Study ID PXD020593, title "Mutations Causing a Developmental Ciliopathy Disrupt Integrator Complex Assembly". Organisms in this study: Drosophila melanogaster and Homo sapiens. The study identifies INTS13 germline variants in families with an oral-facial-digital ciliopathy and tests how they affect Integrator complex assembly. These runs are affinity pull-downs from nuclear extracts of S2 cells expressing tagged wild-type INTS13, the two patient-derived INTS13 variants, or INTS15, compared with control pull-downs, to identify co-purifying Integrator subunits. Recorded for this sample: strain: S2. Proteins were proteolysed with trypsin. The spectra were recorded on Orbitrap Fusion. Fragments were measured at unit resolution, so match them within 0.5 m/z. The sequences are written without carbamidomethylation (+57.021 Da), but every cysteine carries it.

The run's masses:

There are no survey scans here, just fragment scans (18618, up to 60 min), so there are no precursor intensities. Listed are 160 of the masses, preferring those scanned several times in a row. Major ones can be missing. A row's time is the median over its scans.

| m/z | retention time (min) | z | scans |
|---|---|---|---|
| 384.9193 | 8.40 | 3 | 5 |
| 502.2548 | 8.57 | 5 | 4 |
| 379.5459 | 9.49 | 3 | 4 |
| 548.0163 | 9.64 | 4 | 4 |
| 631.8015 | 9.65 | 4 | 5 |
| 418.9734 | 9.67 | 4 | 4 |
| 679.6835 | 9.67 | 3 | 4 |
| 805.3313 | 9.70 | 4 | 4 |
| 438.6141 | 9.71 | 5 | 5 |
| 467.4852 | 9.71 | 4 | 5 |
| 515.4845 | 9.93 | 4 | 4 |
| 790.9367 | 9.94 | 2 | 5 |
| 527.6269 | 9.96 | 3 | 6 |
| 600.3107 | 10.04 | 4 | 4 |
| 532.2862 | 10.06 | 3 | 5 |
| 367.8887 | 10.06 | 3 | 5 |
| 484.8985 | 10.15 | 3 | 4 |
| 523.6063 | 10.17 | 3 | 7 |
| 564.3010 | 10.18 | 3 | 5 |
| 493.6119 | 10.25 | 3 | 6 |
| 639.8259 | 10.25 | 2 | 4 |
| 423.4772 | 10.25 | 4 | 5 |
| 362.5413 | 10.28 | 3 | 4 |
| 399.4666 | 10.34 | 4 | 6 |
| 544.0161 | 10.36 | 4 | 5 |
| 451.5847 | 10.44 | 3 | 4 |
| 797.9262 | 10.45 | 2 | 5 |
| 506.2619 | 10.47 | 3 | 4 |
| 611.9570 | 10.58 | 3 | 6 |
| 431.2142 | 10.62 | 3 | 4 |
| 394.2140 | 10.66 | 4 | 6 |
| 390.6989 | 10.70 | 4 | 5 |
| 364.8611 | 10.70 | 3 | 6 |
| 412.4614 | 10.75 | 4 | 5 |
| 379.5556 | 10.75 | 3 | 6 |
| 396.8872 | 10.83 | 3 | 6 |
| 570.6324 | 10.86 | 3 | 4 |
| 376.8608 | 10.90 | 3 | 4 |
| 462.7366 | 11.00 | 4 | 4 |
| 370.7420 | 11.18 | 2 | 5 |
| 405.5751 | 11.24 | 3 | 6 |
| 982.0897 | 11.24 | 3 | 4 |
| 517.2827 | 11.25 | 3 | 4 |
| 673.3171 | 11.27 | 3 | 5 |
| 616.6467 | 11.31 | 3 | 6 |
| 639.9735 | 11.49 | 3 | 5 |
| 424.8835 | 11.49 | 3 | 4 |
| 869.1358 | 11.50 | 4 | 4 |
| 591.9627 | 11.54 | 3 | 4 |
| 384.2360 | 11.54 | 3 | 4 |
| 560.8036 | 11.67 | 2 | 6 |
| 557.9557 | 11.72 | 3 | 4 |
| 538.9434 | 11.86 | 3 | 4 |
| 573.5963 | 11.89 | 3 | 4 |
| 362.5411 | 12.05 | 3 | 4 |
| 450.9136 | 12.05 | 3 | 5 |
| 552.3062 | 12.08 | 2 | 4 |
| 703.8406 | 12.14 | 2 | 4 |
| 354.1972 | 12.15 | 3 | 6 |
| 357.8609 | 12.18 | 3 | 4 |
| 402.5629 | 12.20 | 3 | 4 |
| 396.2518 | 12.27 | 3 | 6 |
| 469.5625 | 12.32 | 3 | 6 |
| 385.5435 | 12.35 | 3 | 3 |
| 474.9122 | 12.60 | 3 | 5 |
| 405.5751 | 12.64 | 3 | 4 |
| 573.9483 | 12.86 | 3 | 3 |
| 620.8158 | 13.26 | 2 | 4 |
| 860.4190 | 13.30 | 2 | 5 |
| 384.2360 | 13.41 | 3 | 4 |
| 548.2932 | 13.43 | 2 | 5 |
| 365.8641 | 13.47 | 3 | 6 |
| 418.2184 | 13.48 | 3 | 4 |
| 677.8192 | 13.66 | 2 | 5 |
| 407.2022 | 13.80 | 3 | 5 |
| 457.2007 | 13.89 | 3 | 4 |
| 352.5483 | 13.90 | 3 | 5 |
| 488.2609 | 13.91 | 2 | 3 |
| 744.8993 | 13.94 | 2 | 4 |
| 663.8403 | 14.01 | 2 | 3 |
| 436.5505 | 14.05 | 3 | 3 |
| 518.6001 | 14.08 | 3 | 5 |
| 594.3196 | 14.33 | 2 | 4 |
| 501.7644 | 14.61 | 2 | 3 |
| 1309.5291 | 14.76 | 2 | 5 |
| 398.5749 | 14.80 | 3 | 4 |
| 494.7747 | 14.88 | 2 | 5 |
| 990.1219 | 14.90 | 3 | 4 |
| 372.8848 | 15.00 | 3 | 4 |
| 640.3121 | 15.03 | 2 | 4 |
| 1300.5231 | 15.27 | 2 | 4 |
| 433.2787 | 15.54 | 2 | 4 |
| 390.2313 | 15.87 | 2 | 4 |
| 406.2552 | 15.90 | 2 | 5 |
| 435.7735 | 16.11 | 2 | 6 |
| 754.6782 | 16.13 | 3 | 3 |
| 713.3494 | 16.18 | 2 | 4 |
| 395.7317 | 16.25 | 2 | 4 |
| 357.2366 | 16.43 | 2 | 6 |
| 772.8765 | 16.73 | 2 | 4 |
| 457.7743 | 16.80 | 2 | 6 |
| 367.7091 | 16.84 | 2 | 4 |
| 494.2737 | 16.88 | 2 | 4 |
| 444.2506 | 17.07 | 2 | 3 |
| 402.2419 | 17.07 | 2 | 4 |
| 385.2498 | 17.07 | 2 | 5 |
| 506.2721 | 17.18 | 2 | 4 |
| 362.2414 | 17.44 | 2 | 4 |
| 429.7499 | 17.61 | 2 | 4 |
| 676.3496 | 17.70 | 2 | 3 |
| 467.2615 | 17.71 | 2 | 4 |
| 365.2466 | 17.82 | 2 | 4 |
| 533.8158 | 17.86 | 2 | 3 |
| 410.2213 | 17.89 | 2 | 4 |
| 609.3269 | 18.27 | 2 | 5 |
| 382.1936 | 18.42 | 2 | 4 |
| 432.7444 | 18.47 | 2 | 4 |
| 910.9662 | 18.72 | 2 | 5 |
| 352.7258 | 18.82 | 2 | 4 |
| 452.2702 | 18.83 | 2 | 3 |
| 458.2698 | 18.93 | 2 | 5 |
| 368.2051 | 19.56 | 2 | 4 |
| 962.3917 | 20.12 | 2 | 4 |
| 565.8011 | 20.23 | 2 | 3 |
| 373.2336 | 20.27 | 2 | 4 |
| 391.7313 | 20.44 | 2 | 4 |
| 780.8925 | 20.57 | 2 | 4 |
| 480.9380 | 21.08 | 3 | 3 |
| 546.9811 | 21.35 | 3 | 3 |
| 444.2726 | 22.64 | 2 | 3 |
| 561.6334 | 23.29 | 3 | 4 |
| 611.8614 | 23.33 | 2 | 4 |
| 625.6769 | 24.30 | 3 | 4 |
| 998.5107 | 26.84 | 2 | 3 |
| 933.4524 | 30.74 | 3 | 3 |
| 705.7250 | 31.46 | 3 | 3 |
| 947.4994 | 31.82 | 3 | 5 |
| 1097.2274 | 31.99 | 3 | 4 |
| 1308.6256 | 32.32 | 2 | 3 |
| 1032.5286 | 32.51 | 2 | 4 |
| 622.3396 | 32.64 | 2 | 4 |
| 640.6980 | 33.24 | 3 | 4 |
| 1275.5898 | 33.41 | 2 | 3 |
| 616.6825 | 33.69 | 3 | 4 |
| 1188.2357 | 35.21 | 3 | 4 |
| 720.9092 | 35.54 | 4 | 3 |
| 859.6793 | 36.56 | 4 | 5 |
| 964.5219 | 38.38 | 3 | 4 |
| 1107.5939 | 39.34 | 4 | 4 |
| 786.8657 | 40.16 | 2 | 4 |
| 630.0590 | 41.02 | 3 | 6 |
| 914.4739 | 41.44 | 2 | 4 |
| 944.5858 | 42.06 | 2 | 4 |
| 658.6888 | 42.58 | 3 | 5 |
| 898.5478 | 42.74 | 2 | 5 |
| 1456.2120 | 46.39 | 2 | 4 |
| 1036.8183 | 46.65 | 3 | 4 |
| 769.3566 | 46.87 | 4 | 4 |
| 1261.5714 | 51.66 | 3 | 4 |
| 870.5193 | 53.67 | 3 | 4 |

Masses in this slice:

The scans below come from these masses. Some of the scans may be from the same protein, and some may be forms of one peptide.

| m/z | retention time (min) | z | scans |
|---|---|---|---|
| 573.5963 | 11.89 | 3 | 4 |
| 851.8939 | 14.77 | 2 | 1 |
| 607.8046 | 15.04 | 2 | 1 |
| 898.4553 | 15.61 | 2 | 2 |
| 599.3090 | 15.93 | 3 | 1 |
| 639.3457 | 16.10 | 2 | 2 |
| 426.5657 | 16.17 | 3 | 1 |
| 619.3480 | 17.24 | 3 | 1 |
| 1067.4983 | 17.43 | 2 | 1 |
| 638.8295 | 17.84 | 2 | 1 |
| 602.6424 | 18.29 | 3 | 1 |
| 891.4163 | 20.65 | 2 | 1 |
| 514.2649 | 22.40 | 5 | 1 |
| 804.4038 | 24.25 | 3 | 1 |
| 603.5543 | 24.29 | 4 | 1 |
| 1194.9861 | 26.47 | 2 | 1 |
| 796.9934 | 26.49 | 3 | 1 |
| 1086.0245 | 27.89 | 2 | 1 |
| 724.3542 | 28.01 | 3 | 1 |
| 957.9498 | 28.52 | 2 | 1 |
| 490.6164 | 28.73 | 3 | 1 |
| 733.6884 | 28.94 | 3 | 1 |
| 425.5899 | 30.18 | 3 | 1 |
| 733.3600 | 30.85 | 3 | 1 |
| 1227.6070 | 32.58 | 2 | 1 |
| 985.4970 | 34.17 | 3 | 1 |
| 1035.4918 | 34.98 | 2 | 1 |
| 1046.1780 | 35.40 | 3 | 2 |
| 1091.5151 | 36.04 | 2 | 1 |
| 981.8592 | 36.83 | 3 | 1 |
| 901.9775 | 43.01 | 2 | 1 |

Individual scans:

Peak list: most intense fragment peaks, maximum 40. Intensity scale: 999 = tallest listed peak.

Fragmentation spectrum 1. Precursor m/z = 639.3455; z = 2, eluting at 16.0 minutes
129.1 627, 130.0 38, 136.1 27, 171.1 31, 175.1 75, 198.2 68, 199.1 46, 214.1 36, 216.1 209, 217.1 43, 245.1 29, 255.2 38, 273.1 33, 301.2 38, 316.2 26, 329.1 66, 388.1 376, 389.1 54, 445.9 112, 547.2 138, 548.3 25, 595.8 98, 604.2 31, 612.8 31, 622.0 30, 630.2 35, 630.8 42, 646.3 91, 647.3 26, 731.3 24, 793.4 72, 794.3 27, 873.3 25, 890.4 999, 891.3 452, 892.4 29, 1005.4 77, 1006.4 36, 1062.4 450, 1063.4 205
Interpreted peaks: {"175.1": "y1+ +R", "547.2": "y5+", "646.3": "y6+ +V", "793.4": "y7+ +F", "890.4": "y8+ +P", "1005.4": "y9+ +D", "1062.4": "y10+ +G", "595.8": "y11++ +K", "216.1": "b2+ +SK", "273.1": "b3+ +G", "388.1": "b4+ +D", "731.3": "b7+ +PFV", "873.3": "y8-NH3+", "198.2": "b2-H2O+", "255.2": "b3-H2O+", "245.1": "a3+", "604.2": "a6+", "445.9": "y8++ or y4+", "389.1": "b4+ iso1", "548.3": "y5+ iso1", "647.3": "y6+ iso1", "794.3": "y7+ iso1", "891.3": "y8+ iso1", "1006.4": "y9+ iso1", "1063.4": "y10+ iso1"}
Top candidate: SKGDPFVTSALR
Confidence in the match: very strong
Protein: Integrator complex subunit 3 (IntS3, Q7PLS8)

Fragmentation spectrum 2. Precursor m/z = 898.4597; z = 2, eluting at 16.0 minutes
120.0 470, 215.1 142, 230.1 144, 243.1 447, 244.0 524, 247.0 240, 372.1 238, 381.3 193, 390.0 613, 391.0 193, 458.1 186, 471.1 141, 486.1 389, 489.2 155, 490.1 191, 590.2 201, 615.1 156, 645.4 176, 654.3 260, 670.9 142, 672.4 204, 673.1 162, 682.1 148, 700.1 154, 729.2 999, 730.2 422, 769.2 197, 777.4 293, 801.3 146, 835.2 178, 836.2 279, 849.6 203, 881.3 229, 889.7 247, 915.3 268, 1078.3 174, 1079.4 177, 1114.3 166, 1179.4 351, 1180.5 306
Interpreted peaks: {"244.0": "y2+ +PK", "381.3": "y3+ +H", "729.2": "y6+ +PNH", "915.3": "y8+ +SV", "458.1": "y8++", "1078.3": "y9+ +Y", "1179.4": "y10+ +T", "590.2": "y10++", "654.3": "y11++ +Q", "777.4": "y13++ +FV", "243.1": "b2+ +EL", "390.0": "b3+ +F", "489.2": "b4+ +V", "881.3": "b7+ +QTY", "615.1": "y5-NH3+", "645.4": "y11-H2O++", "372.1": "b3-H2O+", "471.1": "b4-H2O+", "700.1": "b6-H2O+", "215.1": "a2+", "120.0": "imm F", "391.0": "b3+ iso1", "730.2": "y6+ iso1", "1180.5": "y10+ iso1"}
Top candidate: ELFVQTYSVPNHHPK
Confidence in the match: very strong
Protein: Ribosome biogenesis protein BRX1 homolog (CG11583, Q9VZE6)

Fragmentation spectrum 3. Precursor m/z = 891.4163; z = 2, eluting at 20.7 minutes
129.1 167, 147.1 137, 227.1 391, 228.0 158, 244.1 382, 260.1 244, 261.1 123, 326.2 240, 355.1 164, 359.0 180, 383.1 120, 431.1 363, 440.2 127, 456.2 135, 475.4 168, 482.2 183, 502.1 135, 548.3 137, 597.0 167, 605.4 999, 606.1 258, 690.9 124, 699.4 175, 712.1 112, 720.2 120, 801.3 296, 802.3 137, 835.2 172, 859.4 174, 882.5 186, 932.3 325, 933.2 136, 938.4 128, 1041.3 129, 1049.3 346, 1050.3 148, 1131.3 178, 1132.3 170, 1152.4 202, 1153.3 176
Interpreted peaks: {"147.1": "y1+ +K", "548.3": "y5+", "720.2": "y7+ +GD", "835.2": "y8+ +D", "1049.3": "y10+ +TL", "359.0": "b4+", "129.1": "y1-H2O+", "1131.3": "y11-NH3+", "456.2": "b5-H2O+", "882.5": "parent-H2O++", "1050.3": "y10+ iso1"}
Top candidate: STGLDCVTLDGDQVSSK
Confidence in the match: strong
Protein: Structural maintenance of chromosomes protein (SMC3, Q24098)

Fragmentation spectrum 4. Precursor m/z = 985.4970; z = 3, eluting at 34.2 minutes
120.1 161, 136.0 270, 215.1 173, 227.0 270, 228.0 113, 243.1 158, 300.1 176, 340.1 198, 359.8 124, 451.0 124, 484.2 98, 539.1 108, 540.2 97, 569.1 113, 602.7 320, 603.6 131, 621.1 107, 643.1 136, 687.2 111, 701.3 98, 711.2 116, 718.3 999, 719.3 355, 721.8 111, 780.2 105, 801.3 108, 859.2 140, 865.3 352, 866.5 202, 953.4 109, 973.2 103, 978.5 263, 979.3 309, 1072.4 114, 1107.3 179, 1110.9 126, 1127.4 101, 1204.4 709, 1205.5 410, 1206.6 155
Interpreted peaks: {"451.0": "y3+ +IYR", "621.1": "y5+ +GL", "718.3": "y6+ +P", "359.8": "y6++", "865.3": "y7+ +F", "978.5": "y8+ +L", "1107.3": "y9+ +E", "1204.4": "y10+ +P", "602.7": "y10++", "243.1": "b2+ +LE", "300.1": "b3+ +G", "569.1": "b10++", "643.1": "b11++ +F", "701.3": "y6-NH3+", "215.1": "a2+", "484.2": "a5+", "979.3": "parent-H2O+++", "120.1": "imm F", "136.0": "imm Y", "719.3": "y6+ iso1", "866.5": "y7+ iso1", "1205.5": "y10+ iso1"}
Top candidate: LEGLVLTHCNFSSYEPELFPGLIYR
Confidence in the match: strong
Protein: TATA-box-binding protein (Tbp, P20227)

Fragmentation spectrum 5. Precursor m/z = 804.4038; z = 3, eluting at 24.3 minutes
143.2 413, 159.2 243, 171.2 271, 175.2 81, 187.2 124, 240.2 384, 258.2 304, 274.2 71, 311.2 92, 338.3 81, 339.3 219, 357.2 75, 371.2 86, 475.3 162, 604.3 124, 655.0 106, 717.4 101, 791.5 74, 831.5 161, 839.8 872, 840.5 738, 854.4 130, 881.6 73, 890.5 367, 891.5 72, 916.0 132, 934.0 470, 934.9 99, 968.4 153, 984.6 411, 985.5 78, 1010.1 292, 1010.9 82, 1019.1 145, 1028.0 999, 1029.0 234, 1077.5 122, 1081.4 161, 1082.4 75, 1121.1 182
Interpreted peaks: {"175.2": "y1+ +R", "338.3": "y2+ +Y", "475.3": "y3+ +H", "604.3": "y4+ +E", "717.4": "y5+ +L", "854.4": "y6+ +H", "968.4": "y7+ +N", "1081.4": "y8+ +L", "655.0": "y10++ +QV", "791.5": "y13++ +SAD", "839.8": "y14++ +P", "890.5": "y15++ +T", "934.0": "y16++ +S", "984.6": "y17++ +T", "1028.0": "y18++ +S", "1077.5": "y19++ +V", "1121.1": "y20++ +S", "171.2": "b2+ +GI", "258.2": "b3+ +S", "357.2": "b4+ +V", "881.6": "y15-H2O++", "1019.1": "y18-H2O++", "240.2": "b3-H2O+", "339.3": "b4-H2O+", "143.2": "a2+", "1082.4": "y8+ iso1"}
Top candidate: GISVSTSTPSADQVLNHLEHYR
Confidence in the match: very strong
Protein: Integrator complex subunit 3 (IntS3, Q7PLS8)

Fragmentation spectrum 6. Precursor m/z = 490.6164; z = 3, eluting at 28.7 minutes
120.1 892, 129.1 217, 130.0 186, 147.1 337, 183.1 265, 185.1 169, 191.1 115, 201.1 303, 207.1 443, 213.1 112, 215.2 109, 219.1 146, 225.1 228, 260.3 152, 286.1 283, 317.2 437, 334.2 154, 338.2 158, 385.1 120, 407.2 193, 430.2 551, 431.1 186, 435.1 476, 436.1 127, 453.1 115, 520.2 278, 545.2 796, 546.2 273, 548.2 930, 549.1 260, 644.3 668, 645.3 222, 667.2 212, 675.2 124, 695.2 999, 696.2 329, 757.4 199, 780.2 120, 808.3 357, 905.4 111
Interpreted peaks: {"147.1": "y1+ +K", "317.2": "y3+ +GI", "430.2": "y4+ +L", "545.2": "y5+ +D", "644.3": "y6+ +V", "757.4": "y7+ +L", "435.1": "b4-H2O+", "548.2": "b5-H2O+", "201.1": "a2+", "453.1": "b4+ or y8++", "120.1": "imm F", "431.1": "y4+ iso1", "436.1": "b4-H2O+ iso1", "546.2": "y5+ iso1", "549.1": "b5-H2O+ iso1", "645.3": "y6+ iso1"}
Top candidate: EVSHLFLVDLGIK
Confidence in the match: very strong
Protein: LD24381p1 (CG9684-RA, N0A2N3)

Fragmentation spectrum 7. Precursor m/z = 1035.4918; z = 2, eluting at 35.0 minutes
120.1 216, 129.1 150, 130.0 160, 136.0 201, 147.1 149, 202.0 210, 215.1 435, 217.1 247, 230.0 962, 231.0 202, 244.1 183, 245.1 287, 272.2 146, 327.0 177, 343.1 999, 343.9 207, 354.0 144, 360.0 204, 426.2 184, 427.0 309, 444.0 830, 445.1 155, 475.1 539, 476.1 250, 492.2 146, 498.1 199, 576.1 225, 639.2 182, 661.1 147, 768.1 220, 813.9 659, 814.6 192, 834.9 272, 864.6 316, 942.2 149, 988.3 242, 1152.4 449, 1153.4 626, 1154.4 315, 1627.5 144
Interpreted peaks: {"147.1": "y1+ +K", "492.2": "y4+ +LTM", "639.2": "y5+ +F", "768.1": "y6+ +E", "1152.4": "y10+", "813.9": "y14++", "864.6": "y15++ +T", "230.0": "b2+ +ND", "343.1": "b3+ +I", "444.0": "b4+ +T", "129.1": "y1-H2O+", "130.0": "y1-NH3+", "475.1": "y4-NH3+", "426.2": "b4-H2O+", "427.0": "b4-NH3+", "202.0": "a2+", "120.1": "imm F", "445.1": "b4+ iso1"}
Top candidate: NDITPFDDPSSLEFLTMK
Confidence in the match: strong
Protein: Ribosome production factor 2 homolog (Non3, Q9VEB3)

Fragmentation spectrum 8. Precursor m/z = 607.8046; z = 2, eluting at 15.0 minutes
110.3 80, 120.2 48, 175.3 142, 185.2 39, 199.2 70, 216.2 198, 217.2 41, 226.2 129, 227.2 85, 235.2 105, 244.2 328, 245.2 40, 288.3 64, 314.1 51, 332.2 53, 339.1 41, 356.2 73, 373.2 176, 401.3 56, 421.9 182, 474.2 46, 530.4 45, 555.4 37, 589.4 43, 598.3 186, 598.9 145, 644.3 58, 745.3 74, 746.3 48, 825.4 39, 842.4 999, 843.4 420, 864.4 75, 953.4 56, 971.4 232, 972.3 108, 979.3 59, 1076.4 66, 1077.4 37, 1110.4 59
Interpreted peaks: {"175.3": "y1+ +R", "288.3": "y2+ +I", "401.3": "y3+ +I", "530.4": "y4+ +E", "644.3": "y5+ +N", "745.3": "y6+ +T", "842.4": "y7+ +P", "421.9": "y7++", "971.4": "y8+ +E", "244.2": "b2+ +NE", "373.2": "b3+ +E", "825.4": "y7-NH3+", "953.4": "y8-H2O+", "226.2": "b2-H2O+", "356.2": "b3-NH3+", "216.2": "a2+", "598.9": "parent-H2O++", "843.4": "y7+ iso1", "972.3": "y8+ iso1"}
Top candidate: NEEPTNEIIR
Confidence in the match: very strong
Protein: Integrator complex subunit 3 (IntS3, Q7PLS8)

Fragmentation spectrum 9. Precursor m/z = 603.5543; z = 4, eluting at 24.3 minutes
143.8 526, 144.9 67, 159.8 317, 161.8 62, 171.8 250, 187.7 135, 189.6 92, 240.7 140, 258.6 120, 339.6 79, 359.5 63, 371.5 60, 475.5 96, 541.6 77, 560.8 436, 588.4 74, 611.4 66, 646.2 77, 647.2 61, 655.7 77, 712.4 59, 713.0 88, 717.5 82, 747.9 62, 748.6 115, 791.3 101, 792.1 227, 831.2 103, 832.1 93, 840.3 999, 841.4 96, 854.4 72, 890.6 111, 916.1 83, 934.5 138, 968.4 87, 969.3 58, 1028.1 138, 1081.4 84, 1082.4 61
Same neutral mass as scan 5, at another charge and at about the same time. The peaks in common include that scan's y6+, y7+, y8+, y13++, y14++, y15++, y16++ and y18++.
Interpreted peaks: {"717.5": "y5+", "359.5": "y5++", "854.4": "y6+ +H", "968.4": "y7+ +N", "1081.4": "y8+ +L", "541.6": "y8++", "712.4": "y11++ +DQV", "791.3": "y13++ +SA", "840.3": "y14++ +P", "560.8": "y14+++", "890.6": "y15++ +T", "934.5": "y16++ +S", "1028.1": "y18++ +ST", "831.2": "y14-H2O++", "475.5": "y11+++ or y3+", "1082.4": "y8+ iso1"}
Top candidate: GISVSTSTPSADQVLNHLEHYR
Confidence in the match: very strong
Protein: Integrator complex subunit 3 (IntS3, Q7PLS8)

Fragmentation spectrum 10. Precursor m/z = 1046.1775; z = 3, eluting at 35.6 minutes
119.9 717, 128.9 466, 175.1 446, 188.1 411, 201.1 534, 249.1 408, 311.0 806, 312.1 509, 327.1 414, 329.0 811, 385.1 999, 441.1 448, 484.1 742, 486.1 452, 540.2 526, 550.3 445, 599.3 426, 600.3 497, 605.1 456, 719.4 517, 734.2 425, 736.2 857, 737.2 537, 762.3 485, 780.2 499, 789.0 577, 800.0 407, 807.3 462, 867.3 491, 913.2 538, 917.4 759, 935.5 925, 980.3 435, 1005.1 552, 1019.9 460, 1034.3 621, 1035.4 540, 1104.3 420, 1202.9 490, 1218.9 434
Interpreted peaks: {"175.1": "y1+ +R", "385.1": "y3+ +PL", "484.1": "y4+ +V", "599.3": "y5+ +D", "736.2": "y6+ +H", "807.3": "y7+ +A", "935.5": "y8+ +Q", "1034.3": "y9+ +V", "329.0": "b3+ +QSL", "605.1": "b5+ +EF", "734.2": "b6+ +E", "311.0": "b3-H2O+", "441.1": "b4-NH3+", "119.9": "imm F"}
Top candidate: QSLEFETYEQFCLWQIVQAHDVPLR
Confidence in the match: very strong
Protein: Integrator complex subunit 3 (IntS3, Q7PLS8)

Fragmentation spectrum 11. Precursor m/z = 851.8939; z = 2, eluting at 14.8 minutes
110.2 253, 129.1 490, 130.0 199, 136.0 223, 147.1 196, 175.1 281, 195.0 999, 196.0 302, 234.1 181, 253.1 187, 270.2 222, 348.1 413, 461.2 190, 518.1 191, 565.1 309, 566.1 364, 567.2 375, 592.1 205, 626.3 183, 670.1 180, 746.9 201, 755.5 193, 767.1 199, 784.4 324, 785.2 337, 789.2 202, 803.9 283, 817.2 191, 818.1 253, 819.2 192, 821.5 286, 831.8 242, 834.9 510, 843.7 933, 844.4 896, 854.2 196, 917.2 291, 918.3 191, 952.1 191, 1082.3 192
Interpreted peaks: {"175.1": "y1+ +R", "565.1": "y4+ +MMQ", "817.2": "y6+ +HD", "195.0": "b2+ +HG", "843.7": "parent-NH3++", "136.0": "imm Y"}
Top candidate: HGTGTGLYVHDMMQR
Confidence in the match: strong
Protein: Integrator complex subunit 3 (IntS3, Q7PLS8)

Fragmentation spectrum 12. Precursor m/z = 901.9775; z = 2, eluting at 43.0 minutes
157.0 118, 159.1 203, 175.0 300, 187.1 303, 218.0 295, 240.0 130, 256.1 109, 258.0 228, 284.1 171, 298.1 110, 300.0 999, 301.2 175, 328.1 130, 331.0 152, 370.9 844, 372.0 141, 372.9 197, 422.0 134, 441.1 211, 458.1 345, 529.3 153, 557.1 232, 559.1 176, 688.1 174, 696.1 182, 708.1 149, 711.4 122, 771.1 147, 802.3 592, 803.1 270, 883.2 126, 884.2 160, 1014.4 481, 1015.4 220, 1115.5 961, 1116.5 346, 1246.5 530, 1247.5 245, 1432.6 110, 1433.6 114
Interpreted peaks: {"175.0": "y1+ +R", "458.1": "y4+ +LGI", "559.1": "y5+ +T", "802.3": "y7+ +NE", "1014.4": "y9+ +LV", "1115.5": "y10+ +T", "1246.5": "y11+ +M", "1432.6": "y12+ +W", "187.1": "b2+ +DA", "300.0": "b3+ +I", "370.9": "b4+ +A", "557.1": "b5+ +W", "688.1": "b6+ +M", "157.0": "y1-H2O+", "328.1": "y3-NH3+", "441.1": "y4-NH3+", "883.2": "y8-H2O+", "771.1": "b7-H2O+", "529.3": "a5+", "884.2": "b8-H2O+ or y8-NH3+", "159.1": "imm W", "372.0": "b4+ iso1", "803.1": "y7+ iso1", "1015.4": "y9+ iso1", "1116.5": "y10+ iso1", "1247.5": "y11+ iso1", "1433.6": "y12+ iso1"}
Top candidate: DAIAWMTLVNETLGIR
Confidence in the match: very strong
Protein: deoxyribose-phosphate aldolase (Dera, Q7K209)

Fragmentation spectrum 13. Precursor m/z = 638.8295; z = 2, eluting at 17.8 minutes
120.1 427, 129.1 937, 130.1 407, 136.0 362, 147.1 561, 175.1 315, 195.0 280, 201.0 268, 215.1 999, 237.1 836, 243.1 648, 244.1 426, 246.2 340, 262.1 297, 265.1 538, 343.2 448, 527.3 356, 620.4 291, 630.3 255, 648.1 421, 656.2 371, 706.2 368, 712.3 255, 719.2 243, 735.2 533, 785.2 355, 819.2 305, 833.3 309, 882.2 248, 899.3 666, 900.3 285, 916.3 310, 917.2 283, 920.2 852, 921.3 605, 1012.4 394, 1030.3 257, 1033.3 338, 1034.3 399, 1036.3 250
Interpreted peaks: {"147.1": "y1+ +K", "833.3": "y7+", "1033.3": "y9+ +LS", "819.2": "b7+", "920.2": "y8+ or b8+"}
Top candidate: KDLSSCQTPLK
Confidence in the match: moderate
Protein: MIP14536p (yellow-e2-RA, C9QNZ5), if the peptide is right

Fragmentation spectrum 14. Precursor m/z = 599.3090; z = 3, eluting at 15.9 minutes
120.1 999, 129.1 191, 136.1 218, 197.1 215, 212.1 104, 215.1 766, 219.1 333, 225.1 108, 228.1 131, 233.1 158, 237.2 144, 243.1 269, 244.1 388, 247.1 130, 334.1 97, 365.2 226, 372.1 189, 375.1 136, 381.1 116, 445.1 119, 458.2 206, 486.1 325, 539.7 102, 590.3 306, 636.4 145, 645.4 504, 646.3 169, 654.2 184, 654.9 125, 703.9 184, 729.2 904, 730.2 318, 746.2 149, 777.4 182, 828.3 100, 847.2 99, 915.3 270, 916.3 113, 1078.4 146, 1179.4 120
The same neutral mass as scan 2, at another charge and at about the same time. Shared peaks include that scan's y6+, y8+, y8++, y9+, y10+, y10++, y11++ and y13++.
Interpreted peaks: {"244.1": "y2+ +PK", "381.1": "y3+ +H", "729.2": "y6+ +PNH", "365.2": "y6++", "828.3": "y7+ +V", "915.3": "y8+ +S", "458.2": "y8++", "1078.4": "y9+ +Y", "539.7": "y9++", "1179.4": "y10+ +T", "590.3": "y10++", "654.2": "y11++ +Q", "703.9": "y12++ +V", "777.4": "y13++ +F", "243.1": "b2+ +EL", "645.4": "y11-H2O++", "372.1": "b3-H2O+", "215.1": "a2+", "120.1": "imm F", "136.1": "imm Y", "730.2": "y6+ iso1", "916.3": "y8+ iso1"}
Top candidate: ELFVQTYSVPNHHPK
Confidence in the match: very strong
Protein: Ribosome biogenesis protein BRX1 homolog (CG11583, Q9VZE6)

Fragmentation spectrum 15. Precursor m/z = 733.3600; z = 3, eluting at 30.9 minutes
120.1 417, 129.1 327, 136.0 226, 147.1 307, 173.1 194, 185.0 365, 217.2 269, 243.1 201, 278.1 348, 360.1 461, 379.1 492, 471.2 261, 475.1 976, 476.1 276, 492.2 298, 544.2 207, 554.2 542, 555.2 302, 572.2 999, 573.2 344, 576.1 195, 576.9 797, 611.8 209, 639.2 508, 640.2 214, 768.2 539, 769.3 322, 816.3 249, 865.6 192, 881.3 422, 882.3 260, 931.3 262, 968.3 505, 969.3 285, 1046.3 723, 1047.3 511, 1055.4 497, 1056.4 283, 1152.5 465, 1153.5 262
Against scan 7, the neutral mass is about 128.09 Da heavier. Shared peaks include scan 7's y1+, y4+, y5+, y6+ and y10+. Moved by the same mass: scan 7's b3+ to 471.2 (b4+ here).
Interpreted peaks: {"147.1": "y1+ +K", "278.1": "y2+ +M", "379.1": "y3+ +T", "492.2": "y4+ +L", "639.2": "y5+ +F", "768.2": "y6+ +E", "881.3": "y7+ +L", "968.3": "y8+ +S", "1055.4": "y9+ +S", "1152.5": "y10+ +P", "576.9": "y10++", "243.1": "b2+ +KN", "471.2": "b4+ +DI", "816.3": "b7+ +TPF", "931.3": "b8+ +D", "1046.3": "b9+ +D", "129.1": "y1-H2O+", "475.1": "y4-NH3+", "554.2": "b5-H2O+", "544.2": "a5+", "572.2": "b5+ or b10++", "120.1": "imm F", "476.1": "y4-NH3+ iso1", "640.2": "y5+ iso1", "769.3": "y6+ iso1", "882.3": "y7+ iso1", "969.3": "y8+ iso1", "1047.3": "b9+ iso1", "1056.4": "y9+ iso1", "1153.5": "y10+ iso1"}
Top candidate: KNDITPFDDPSSLEFLTMK
Confidence in the match: very strong
Protein: Ribosome production factor 2 homolog (Non3, Q9VEB3)

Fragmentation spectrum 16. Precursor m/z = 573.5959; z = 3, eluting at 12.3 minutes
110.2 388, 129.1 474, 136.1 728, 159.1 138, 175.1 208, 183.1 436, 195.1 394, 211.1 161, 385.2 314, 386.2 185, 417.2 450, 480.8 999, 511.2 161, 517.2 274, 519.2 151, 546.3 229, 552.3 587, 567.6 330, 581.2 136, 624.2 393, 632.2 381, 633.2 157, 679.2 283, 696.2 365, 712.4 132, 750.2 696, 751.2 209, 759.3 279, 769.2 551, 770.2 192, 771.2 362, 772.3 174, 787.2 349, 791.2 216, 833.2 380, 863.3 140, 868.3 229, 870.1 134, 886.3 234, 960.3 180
Relative to scan 11, this peptide measures about 15.99 Da heavier. Shared peaks include that scan's b2+ and y1+. Moved by the same mass: that scan's y4+ to 581.2, y6+ to 833.2.
Interpreted peaks: {"175.1": "y1+ +R", "581.2": "y4+ +MM(+15.99)Q", "696.2": "y5+ +D", "833.2": "y6+ +H", "417.2": "y6++", "712.4": "y12++", "791.2": "y14++ +GT", "195.1": "b2+ +HG", "511.2": "b6+", "624.2": "b7+ +L", "787.2": "b8+ +Y", "886.3": "b9+ +V", "679.2": "y5-NH3+", "385.2": "b8-H2O++", "567.6": "parent-H2O+++", "136.1": "imm Y"}
Top candidate: HGTGTGLYVHDMM(+15.99)QR
Confidence in the match: weak
Could also be: HGTGTGLYVHDM(+15.99)MQR - weak
Localization is not certain.
Protein: Integrator complex subunit 3 (IntS3, Q7PLS8)

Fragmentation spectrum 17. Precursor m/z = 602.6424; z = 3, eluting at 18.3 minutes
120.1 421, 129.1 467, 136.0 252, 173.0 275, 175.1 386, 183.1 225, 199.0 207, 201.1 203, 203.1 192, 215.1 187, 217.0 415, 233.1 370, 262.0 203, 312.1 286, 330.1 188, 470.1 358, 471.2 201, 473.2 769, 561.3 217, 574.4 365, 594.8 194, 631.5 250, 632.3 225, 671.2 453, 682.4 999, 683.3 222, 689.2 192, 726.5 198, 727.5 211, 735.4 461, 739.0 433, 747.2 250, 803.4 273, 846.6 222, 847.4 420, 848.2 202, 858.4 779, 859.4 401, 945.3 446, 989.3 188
Interpreted peaks: {"175.1": "y1+ +R", "470.1": "y4+ +PVV", "858.4": "y7+ +PYK", "574.4": "y9++ +CE", "631.5": "y10++ +D", "682.4": "y11++ +T", "739.0": "y12++ +I", "803.4": "y13++ +E", "847.4": "y14++ +S", "201.1": "b2+ +LS", "330.1": "b3+ +E", "183.1": "b2-H2O+", "312.1": "b3-H2O+", "173.0": "a2+", "136.0": "imm Y", "859.4": "y7+ iso1"}
Top candidate: LSEITDCEPYKPVVR
Confidence in the match: very strong
Protein: LD24381p1 (CG9684-RA, N0A2N3)

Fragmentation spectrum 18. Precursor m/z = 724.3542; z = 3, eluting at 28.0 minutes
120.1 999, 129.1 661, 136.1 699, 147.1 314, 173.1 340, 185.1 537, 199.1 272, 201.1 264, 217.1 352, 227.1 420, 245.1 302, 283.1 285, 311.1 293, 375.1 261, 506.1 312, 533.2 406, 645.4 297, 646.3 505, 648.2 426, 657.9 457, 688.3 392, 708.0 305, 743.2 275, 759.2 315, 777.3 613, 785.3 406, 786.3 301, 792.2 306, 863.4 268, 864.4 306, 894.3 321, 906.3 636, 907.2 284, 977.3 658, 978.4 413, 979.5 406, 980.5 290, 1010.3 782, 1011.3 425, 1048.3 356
Interpreted peaks: {"533.2": "y5+", "648.2": "y6+ +D", "777.3": "y7+ +E", "906.3": "y8+ +E", "977.3": "y9+ +A", "1048.3": "y10+ +A", "129.1": "b2++ +KQ", "283.1": "b4++ +FC", "792.2": "b6+ +DL", "1010.3": "b8+ +FA", "120.1": "imm F", "907.2": "y8+ iso1", "978.4": "y9+ iso1", "1011.3": "b8+ iso1"}
Top candidate: KQFCDLFALAAEEDTTVGR
Confidence in the match: very strong
Protein: Integrator complex subunit 3 (IntS3, Q7PLS8)

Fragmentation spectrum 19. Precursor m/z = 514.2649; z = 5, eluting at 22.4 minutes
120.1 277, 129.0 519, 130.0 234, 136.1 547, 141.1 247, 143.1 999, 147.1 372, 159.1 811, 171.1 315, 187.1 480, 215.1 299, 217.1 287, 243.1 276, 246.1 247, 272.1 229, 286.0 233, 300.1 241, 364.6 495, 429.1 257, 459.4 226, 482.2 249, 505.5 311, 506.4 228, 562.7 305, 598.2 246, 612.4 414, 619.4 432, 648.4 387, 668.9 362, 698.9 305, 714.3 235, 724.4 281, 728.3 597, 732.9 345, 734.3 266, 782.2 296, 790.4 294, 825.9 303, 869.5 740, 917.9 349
Relative to scan 5, this peptide measures about 156.10 Da heavier. Recurring here: that scan's b2+. Moved by the same mass, divided by the ion's charge: that scan's y10++ to 732.9 (y11++ here), y13++ to 869.5 (y14++ here), y14++ to 917.9 (y15++ here).
Interpreted peaks: {"619.4": "y9++", "668.9": "y10++ +V", "732.9": "y11++ +Q", "790.4": "y12++ +D", "825.9": "y13++ +A", "869.5": "y14++ +S", "917.9": "y15++ +P", "612.4": "y15+++", "171.1": "b2+ +GI", "459.4": "b10++", "143.1": "a2+", "724.4": "y11-NH3++ or y11-H2O++", "136.1": "imm Y"}
Top candidate: GISVSTSTPSADQVLNHLEHYRR
Confidence in the match: strong
Protein: Integrator complex subunit 3 (IntS3, Q7PLS8)

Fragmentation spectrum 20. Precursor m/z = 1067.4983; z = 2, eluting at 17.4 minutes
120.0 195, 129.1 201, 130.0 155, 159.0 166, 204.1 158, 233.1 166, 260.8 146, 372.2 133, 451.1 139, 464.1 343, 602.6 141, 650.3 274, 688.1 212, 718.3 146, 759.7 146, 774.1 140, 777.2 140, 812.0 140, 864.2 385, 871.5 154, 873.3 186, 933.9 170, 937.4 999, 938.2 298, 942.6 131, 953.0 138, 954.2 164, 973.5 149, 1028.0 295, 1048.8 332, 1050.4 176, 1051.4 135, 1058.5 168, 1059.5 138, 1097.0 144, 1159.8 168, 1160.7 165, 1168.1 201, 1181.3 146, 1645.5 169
Interpreted peaks: {"204.1": "y2+ +GK", "464.1": "y4+ +PY", "812.0": "y7+ +CTS", "1181.3": "y11+", "937.4": "y17++", "1050.4": "b9+", "129.1": "y1-H2O+", "233.1": "a2+", "1058.5": "parent-H2O++", "1051.4": "b9+ iso1"}
Top candidate: FLPVTEEHPTGNCTSPYGK
Confidence in the match: strong
Protein: UDP-glucose 4-epimerase (Gale, Q9W0P5)

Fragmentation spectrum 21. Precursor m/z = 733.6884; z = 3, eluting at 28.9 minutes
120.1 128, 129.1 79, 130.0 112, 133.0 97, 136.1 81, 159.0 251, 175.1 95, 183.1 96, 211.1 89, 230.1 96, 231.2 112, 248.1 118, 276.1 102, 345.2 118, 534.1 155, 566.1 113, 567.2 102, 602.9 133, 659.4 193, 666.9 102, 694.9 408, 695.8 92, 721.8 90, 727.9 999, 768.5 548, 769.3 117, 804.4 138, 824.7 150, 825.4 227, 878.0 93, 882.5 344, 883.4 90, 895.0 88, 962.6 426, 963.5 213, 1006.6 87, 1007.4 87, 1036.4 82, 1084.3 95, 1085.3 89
Interpreted peaks: {"175.1": "y1+ +R", "345.2": "y6++", "804.4": "y7+ +D", "602.9": "y11++", "659.4": "y12++ +L", "694.9": "y13++ +A", "768.5": "y14++ +F", "825.4": "y15++ +L", "962.6": "y17++ +CD", "1036.4": "y18++ +F", "276.1": "b2+ +QF", "248.1": "a2+", "534.1": "b9++ or b4-NH3+", "882.5": "y16++ or b7+", "727.9": "parent-H2O+++", "120.1": "imm F"}
Top candidate: QFCDLFALAAEEDTTVGRR
Confidence in the match: very strong
Protein: Integrator complex subunit 3 (IntS3, Q7PLS8)

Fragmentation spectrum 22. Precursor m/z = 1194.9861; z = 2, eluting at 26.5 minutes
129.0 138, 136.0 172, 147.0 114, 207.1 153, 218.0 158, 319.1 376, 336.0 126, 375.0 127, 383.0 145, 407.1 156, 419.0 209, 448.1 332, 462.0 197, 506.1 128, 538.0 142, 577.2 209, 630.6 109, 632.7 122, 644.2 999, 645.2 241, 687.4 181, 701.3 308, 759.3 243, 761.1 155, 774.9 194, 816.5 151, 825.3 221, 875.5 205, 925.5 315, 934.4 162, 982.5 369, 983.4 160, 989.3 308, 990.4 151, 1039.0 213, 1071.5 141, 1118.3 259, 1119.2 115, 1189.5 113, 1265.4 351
Interpreted peaks: {"147.0": "y1+ +K", "218.0": "y2+ +A", "319.1": "y3+ +T", "448.1": "y4+ +E", "644.2": "y6+ +PV", "759.3": "y7+ +D", "989.3": "y9+ +DD", "1118.3": "y10+ +E", "1265.4": "y11+ +F", "407.1": "b4+", "538.0": "b5+ +M", "129.0": "y1-H2O+", "207.1": "a2+", "136.0": "imm Y", "645.2": "y6+ iso1", "990.4": "y9+ iso1", "1119.2": "y10+ iso1"}
Top candidate: AYDGMDNDELFEDDDPVETAK
Confidence in the match: very strong
Protein: Ribosome biogenesis protein BRX1 homolog (CG11583, Q9VZE6)

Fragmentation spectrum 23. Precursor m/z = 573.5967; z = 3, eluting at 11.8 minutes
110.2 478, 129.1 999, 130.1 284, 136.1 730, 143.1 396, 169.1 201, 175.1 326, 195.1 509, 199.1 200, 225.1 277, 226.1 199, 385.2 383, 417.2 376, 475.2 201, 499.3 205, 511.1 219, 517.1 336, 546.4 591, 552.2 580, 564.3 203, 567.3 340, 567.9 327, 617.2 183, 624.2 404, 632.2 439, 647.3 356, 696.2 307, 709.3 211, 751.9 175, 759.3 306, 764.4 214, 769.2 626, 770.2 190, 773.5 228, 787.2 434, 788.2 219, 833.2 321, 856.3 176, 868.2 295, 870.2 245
Relative to scan 11, this peptide measures about 16.00 Da heavier. The peaks in common include scan 11's b2+ and y1+. Moved by the same mass: scan 11's y6+ to 833.2.
Interpreted peaks: {"175.1": "y1+ +R", "696.2": "y5+", "833.2": "y6+ +H", "475.2": "y12+++", "195.1": "b2+ +HG", "511.1": "b6+", "624.2": "b7+ +L", "787.2": "b8+ +Y", "709.3": "b13++", "567.9": "parent-H2O+++", "136.1": "imm Y", "788.2": "b8+ iso1"}
Top candidate: HGTGTGLYVHDM(+15.99)MQR
Confidence in the match: weak
Could also be: HGTGTGLYVHDMM(+15.99)QR - weak
Localization is not certain.
Protein: Integrator complex subunit 3 (IntS3, Q7PLS8)

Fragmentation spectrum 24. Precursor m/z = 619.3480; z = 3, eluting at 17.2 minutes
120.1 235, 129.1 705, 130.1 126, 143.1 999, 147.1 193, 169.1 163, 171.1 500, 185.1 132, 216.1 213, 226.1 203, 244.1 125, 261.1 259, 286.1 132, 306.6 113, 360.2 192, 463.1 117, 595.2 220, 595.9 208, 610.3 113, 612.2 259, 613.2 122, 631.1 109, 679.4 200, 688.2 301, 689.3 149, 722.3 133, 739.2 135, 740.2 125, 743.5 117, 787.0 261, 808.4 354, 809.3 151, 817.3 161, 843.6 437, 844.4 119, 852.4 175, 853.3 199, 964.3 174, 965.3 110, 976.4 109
Interpreted peaks: {"147.1": "y1+ +K", "261.1": "y2+ +N", "360.2": "y3+ +V", "688.2": "y7+", "817.3": "y8+ +E", "964.3": "y9+ +F", "595.2": "y11++ +PQ", "679.4": "y13++ +PA", "743.5": "y14++ +K", "787.0": "y15++ +S", "843.6": "y16++ +I", "171.1": "b2+ +AV", "129.1": "y1-H2O+", "244.1": "y2-NH3+", "143.1": "a2+", "631.1": "y12++ or y6+", "120.1": "imm F", "689.3": "y7+ iso1", "965.3": "y9+ iso1"}
Top candidate: AVISKPAPQFEGTAVVNK
Confidence in the match: very strong
Protein: thioredoxin-dependent peroxiredoxin (Prx4, Q9V3Q4)

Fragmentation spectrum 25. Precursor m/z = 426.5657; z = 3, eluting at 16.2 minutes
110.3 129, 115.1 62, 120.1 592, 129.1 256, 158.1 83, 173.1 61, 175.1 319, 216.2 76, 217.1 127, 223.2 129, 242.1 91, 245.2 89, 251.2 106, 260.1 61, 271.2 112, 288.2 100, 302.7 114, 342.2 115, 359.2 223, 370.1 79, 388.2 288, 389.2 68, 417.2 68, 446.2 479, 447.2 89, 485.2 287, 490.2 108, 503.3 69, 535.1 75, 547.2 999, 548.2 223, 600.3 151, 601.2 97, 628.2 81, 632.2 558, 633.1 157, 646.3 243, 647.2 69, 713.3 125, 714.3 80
Same neutral mass as scan 1, in a different charge state and at about the same time. The peaks in common include scan 1's b2+, b4+, y1+, y5+ and y6+.
Interpreted peaks: {"175.1": "y1+ +R", "288.2": "y2+ +L", "359.2": "y3+ +A", "446.2": "y4+ +S", "547.2": "y5+ +T", "646.3": "y6+ +V", "503.3": "y9++ +DPF", "216.2": "b2+ +SK", "388.2": "b4+ +GD", "485.2": "b5+ +P", "632.2": "b6+ +F", "271.2": "y2-NH3+", "342.2": "y3-NH3+", "370.1": "b4-H2O+", "713.3": "b7-H2O+", "245.2": "a3+", "120.1": "imm F", "389.2": "b4+ iso1", "447.2": "y4+ iso1", "548.2": "y5+ iso1", "633.1": "b6+ iso1", "647.2": "y6+ iso1"}
Top candidate: SKGDPFVTSALR
Confidence in the match: very strong
Protein: Integrator complex subunit 3 (IntS3, Q7PLS8)

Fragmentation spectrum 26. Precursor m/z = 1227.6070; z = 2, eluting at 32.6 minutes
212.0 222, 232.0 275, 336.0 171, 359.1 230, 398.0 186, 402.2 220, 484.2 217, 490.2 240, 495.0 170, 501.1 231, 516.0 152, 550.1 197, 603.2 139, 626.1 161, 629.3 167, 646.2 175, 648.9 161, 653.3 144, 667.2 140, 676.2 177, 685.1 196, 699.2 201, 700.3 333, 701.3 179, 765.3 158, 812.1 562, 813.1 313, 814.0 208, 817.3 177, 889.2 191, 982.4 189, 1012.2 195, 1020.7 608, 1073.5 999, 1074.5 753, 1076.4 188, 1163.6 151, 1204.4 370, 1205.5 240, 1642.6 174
Interpreted peaks: {"232.0": "y2+ +GR", "402.2": "y4+ +AV", "501.1": "y5+ +V", "629.3": "y6+ +Q", "700.3": "y7+ +A", "1073.5": "y10+ +PYI", "1204.4": "y11+ +M", "603.2": "y11++", "1642.6": "y15+", "1020.7": "y19++", "626.1": "b6+", "812.1": "b8+ +GE", "495.0": "b5-NH3+", "484.2": "y5-NH3+ or a5+", "701.3": "y7+ iso1", "813.1": "b8+ iso1", "1074.5": "y10+ iso1", "1205.5": "y11+ iso1"}
Top candidate: IGEDPNGEPNNLMPYIAQVAVGR
Confidence in the match: very strong
Protein: UDP-glucose 4-epimerase (Gale, Q9W0P5)

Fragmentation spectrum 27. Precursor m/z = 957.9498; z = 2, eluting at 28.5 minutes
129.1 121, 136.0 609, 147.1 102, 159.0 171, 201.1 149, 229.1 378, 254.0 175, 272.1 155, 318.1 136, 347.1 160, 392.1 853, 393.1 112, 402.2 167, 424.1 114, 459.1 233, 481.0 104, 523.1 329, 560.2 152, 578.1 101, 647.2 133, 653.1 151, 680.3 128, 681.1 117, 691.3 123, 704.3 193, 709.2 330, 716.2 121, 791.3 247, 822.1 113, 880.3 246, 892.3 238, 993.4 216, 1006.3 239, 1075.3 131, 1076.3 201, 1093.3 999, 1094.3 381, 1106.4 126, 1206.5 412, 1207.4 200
Interpreted peaks: {"147.1": "y1+ +K", "402.2": "y4+ +PSA", "459.1": "y5+ +G", "560.2": "y6+ +T", "647.2": "y7+ +S", "704.3": "y8+ +G", "791.3": "y9+ +S", "892.3": "y10+ +T", "1093.3": "y12+ +SN", "1206.5": "y13+ +I", "229.1": "b2+ +DL", "392.1": "b3+ +Y", "523.1": "b4+ +M", "709.2": "b5+ +W", "1076.3": "y12-NH3+", "691.3": "b5-H2O+", "1106.4": "b9-H2O+", "201.1": "a2+ or y2-NH3+", "1006.3": "y11+ or b8-NH3+", "136.0": "imm Y", "159.0": "imm W", "393.1": "b3+ iso1", "1094.3": "y12+ iso1", "1207.4": "y13+ iso1"}
Top candidate: DLYMWISNTSGSTGPSAK
Confidence in the match: very strong
Protein: Ribosome biogenesis protein BRX1 homolog (CG11583, Q9VZE6)

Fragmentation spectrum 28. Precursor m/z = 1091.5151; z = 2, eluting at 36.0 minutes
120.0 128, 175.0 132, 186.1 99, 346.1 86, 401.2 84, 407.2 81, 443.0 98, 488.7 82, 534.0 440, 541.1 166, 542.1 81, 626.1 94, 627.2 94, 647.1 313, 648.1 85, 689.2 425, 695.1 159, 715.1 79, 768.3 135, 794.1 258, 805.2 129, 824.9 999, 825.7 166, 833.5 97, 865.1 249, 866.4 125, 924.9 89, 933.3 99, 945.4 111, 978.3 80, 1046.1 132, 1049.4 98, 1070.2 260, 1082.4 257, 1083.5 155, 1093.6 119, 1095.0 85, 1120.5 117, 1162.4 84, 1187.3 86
Relative to scan 21, the neutral mass is about 17.03 Da lighter. Recurring here: scan 21's y1+, y14++ and y15++.
Interpreted peaks: {"175.0": "y1+ +R", "689.2": "y6+", "933.3": "y8+ +ED", "768.3": "y14++", "824.9": "y15++ +L", "534.0": "b4+", "647.1": "b5+ +L", "794.1": "b6+ +F", "865.1": "b7+ +A", "978.3": "b8+ +L", "1049.4": "b9+ +A", "1187.3": "y11-NH3+", "1082.4": "parent-H2O++", "120.0": "imm F", "648.1": "b5+ iso1"}
Top candidate: (-17.03)-QFCDLFALAAEEDTTVGRR
Confidence in the match: very strong
Protein: Integrator complex subunit 3 (IntS3, Q7PLS8)

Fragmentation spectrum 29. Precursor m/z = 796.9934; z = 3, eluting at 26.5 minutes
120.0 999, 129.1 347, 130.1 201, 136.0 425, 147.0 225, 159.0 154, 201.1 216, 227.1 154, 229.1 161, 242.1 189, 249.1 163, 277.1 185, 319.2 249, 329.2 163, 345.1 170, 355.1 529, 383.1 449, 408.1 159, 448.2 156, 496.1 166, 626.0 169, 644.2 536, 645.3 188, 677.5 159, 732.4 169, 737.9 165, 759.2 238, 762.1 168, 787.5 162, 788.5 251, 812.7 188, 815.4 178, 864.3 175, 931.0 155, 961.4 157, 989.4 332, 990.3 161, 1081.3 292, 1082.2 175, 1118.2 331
The same neutral mass as scan 22, in a different charge state and at about the same time. The peaks in common include scan 22's y1+, y3+, y4+, y6+, y7+, y9+ and y10+.
Interpreted peaks: {"147.0": "y1+ +K", "319.2": "y3+ +TA", "448.2": "y4+ +E", "644.2": "y6+ +PV", "759.2": "y7+ +D", "989.4": "y9+ +DD", "1118.2": "y10+ +E", "129.1": "y1-H2O+", "201.1": "y2-NH3+", "864.3": "b15-H2O++ or b8-H2O+", "120.0": "imm F", "136.0": "imm Y", "645.3": "y6+ iso1", "990.3": "y9+ iso1"}
Top candidate: AYDGMDNDELFEDDDPVETAK
Confidence in the match: strong
Protein: Ribosome biogenesis protein BRX1 homolog (CG11583, Q9VZE6)

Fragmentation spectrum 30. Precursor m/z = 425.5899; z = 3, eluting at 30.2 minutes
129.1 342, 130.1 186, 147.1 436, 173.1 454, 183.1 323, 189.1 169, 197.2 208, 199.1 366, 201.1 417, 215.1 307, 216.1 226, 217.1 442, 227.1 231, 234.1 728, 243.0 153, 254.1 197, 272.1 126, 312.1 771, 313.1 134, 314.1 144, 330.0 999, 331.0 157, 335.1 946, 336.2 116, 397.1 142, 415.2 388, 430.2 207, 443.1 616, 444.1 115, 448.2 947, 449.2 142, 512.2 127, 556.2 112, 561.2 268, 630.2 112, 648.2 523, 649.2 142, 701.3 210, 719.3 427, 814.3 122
Interpreted peaks: {"147.1": "y1+ +K", "234.1": "y2+ +S", "335.1": "y3+ +T", "448.2": "y4+ +L", "561.2": "y5+ +L", "648.2": "y6+ +S", "719.3": "y7+ +A", "201.1": "b2+ +LS", "330.0": "b3+ +E", "443.1": "b4+ +I", "556.2": "b5+ +I", "314.1": "b6++ +A", "430.2": "y4-H2O+", "701.3": "y7-H2O+", "312.1": "b3-H2O+", "512.2": "b10-H2O++", "173.1": "a2+", "444.1": "b4+ iso1", "449.2": "y4+ iso1", "649.2": "y6+ iso1"}
Top candidate: LSEIIASLLTSK
Confidence in the match: very strong
Protein: Integrator complex subunit 3 (IntS3, Q7PLS8)

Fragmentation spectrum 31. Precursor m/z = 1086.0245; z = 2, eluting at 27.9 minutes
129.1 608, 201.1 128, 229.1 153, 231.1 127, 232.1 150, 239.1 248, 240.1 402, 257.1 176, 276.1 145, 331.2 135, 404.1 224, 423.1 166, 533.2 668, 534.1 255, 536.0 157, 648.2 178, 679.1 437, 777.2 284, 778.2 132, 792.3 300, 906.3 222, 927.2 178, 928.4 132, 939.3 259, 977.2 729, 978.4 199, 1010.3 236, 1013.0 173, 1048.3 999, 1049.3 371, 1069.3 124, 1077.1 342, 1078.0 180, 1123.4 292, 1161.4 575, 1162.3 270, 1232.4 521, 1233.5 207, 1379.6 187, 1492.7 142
Same neutral mass as scan 18, in a different charge state and at about the same time. Shared peaks include scan 18's b6+, b8+, y5+, y6+, y7+, y8+, y9+ and y10+.
Interpreted peaks: {"232.1": "y2+ +GR", "331.2": "y3+ +V", "533.2": "y5+ +TT", "648.2": "y6+ +D", "777.2": "y7+ +E", "906.3": "y8+ +E", "977.2": "y9+ +A", "1048.3": "y10+ +A", "1161.4": "y11+ +L", "1232.4": "y12+ +A", "1379.6": "y13+ +F", "1492.7": "y14+ +L", "257.1": "b2+ +KQ", "404.1": "b3+ +F", "679.1": "b5+ +CD", "792.3": "b6+ +L", "939.3": "b7+ +F", "1010.3": "b8+ +A", "1123.4": "b9+ +L", "1013.0": "y18-H2O++", "239.1": "b2-H2O+", "240.1": "b2-NH3+", "229.1": "a2+", "1077.1": "parent-H2O++", "534.1": "y5+ iso1", "778.2": "y7+ iso1", "978.4": "y9+ iso1", "1049.3": "y10+ iso1", "1162.3": "y11+ iso1", "1233.5": "y12+ iso1"}
Top candidate: KQFCDLFALAAEEDTTVGR
Confidence in the match: very strong
Protein: Integrator complex subunit 3 (IntS3, Q7PLS8)

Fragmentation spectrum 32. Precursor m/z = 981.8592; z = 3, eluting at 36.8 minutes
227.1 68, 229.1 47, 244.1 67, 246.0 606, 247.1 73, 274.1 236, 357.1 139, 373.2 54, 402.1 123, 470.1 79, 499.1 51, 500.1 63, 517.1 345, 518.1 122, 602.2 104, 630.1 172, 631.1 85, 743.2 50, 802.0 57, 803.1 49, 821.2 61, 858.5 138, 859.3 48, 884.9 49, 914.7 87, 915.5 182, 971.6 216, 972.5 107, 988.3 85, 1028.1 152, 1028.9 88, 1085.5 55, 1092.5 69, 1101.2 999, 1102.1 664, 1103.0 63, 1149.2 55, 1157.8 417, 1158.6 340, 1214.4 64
Interpreted peaks: {"373.2": "y3+ +LLK", "988.3": "y18++", "1101.2": "y20++ +PE", "1157.8": "y21++ +L", "1214.4": "y22++ +I", "274.1": "b2+ +CI", "402.1": "b3+ +Q", "517.1": "b4+ +D", "630.1": "b5+ +I", "743.2": "b6+ +L", "499.1": "b4-H2O+", "500.1": "b4-NH3+", "246.0": "a2+", "602.2": "a5+", "518.1": "b4+ iso1", "631.1": "b5+ iso1"}
Top candidate: CIQDILPELEAGSHPEALSHFLLLLK
Confidence in the match: strong
Protein: Integrator complex subunit 3 (IntS3, Q7PLS8)

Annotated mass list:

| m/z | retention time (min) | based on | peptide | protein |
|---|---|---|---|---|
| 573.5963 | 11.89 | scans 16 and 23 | HGTGTGLYVHDM(+15.99)MQR (site uncertain) | IntS3 |
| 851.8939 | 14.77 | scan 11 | HGTGTGLYVHDMMQR | IntS3 |
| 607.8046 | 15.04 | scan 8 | NEEPTNEIIR | IntS3 |
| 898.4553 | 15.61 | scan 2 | ELFVQTYSVPNHHPK | CG11583 |
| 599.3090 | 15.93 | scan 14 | ELFVQTYSVPNHHPK | CG11583 |
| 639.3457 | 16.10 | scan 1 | SKGDPFVTSALR | IntS3 |
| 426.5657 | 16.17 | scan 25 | SKGDPFVTSALR | IntS3 |
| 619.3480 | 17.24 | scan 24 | AVISKPAPQFEGTAVVNK | Prx4 |
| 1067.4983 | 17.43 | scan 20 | FLPVTEEHPTGNCTSPYGK | Gale |
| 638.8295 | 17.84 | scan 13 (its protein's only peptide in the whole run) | KDLSSCQTPLK (uncertain) | yellow-e2-RA, if the peptide is right (rests on one peptide) |
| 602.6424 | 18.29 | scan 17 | LSEITDCEPYKPVVR | LD24381p1 (N0A2N3) |
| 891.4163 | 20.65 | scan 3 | STGLDCVTLDGDQVSSK | SMC3 |
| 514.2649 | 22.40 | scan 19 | GISVSTSTPSADQVLNHLEHYRR | IntS3 |
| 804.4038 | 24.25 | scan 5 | GISVSTSTPSADQVLNHLEHYR | IntS3 |
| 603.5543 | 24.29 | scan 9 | GISVSTSTPSADQVLNHLEHYR | IntS3 |
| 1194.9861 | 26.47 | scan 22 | AYDGMDNDELFEDDDPVETAK | CG11583 |
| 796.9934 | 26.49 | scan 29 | AYDGMDNDELFEDDDPVETAK | CG11583 |
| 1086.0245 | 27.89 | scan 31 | KQFCDLFALAAEEDTTVGR | IntS3 |
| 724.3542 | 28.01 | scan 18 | KQFCDLFALAAEEDTTVGR | IntS3 |
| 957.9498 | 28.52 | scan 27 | DLYMWISNTSGSTGPSAK | CG11583 |
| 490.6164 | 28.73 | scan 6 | EVSHLFLVDLGIK | LD24381p1 (N0A2N3) |
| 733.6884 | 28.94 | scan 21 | QFCDLFALAAEEDTTVGRR | IntS3 |
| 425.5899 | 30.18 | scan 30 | LSEIIASLLTSK | IntS3 |
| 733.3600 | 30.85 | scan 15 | KNDITPFDDPSSLEFLTMK | Non3 |
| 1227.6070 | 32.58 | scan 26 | IGEDPNGEPNNLMPYIAQVAVGR | Gale |
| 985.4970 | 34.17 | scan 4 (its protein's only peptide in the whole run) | LEGLVLTHCNFSSYEPELFPGLIYR | Tbp (rests on one peptide) |
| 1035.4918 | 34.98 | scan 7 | NDITPFDDPSSLEFLTMK | Non3 |
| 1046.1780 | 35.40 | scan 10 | QSLEFETYEQFCLWQIVQAHDVPLR | IntS3 |
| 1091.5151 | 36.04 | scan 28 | (-17.03)-QFCDLFALAAEEDTTVGRR | IntS3 |
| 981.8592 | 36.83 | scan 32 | CIQDILPELEAGSHPEALSHFLLLLK | IntS3 |
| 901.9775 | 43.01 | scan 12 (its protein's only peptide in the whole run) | DAIAWMTLVNETLGIR | Dera (rests on one peptide) |

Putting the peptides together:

- Scans 1, 5, 8, 9, 10, 11, 16, 18, 19, 21, 23, 25, 28, 30, 31 and 32: 10 peptides of Integrator complex subunit 3 (IntS3, Q7PLS8). These scans cover residues 814-874, 883-894, 904-915, 930-952, 956-970 and 985-1004 of its 1068 residues.
- Scans 2, 14, 22, 27 and 29: 3 peptides of Ribosome biogenesis protein BRX1 homolog (CG11583, Q9VZE6). These scans cover residues 115-132, 175-189 and 287-307 of its 359 residues.
- Scans 6 and 17: 2 peptides of LD24381p1 (CG9684-RA, N0A2N3). These scans cover residues 222-234 and 525-539 of its 655 residues.
- Scans 7 and 15: 2 peptides of Ribosome production factor 2 homolog (Non3, Q9VEB3). These scans cover residues 65-83 of its 320 residues.
- Scans 20 and 26: 2 peptides of UDP-glucose 4-epimerase (Gale, Q9W0P5). These scans cover residues 142-160 and 198-220 of its 350 residues.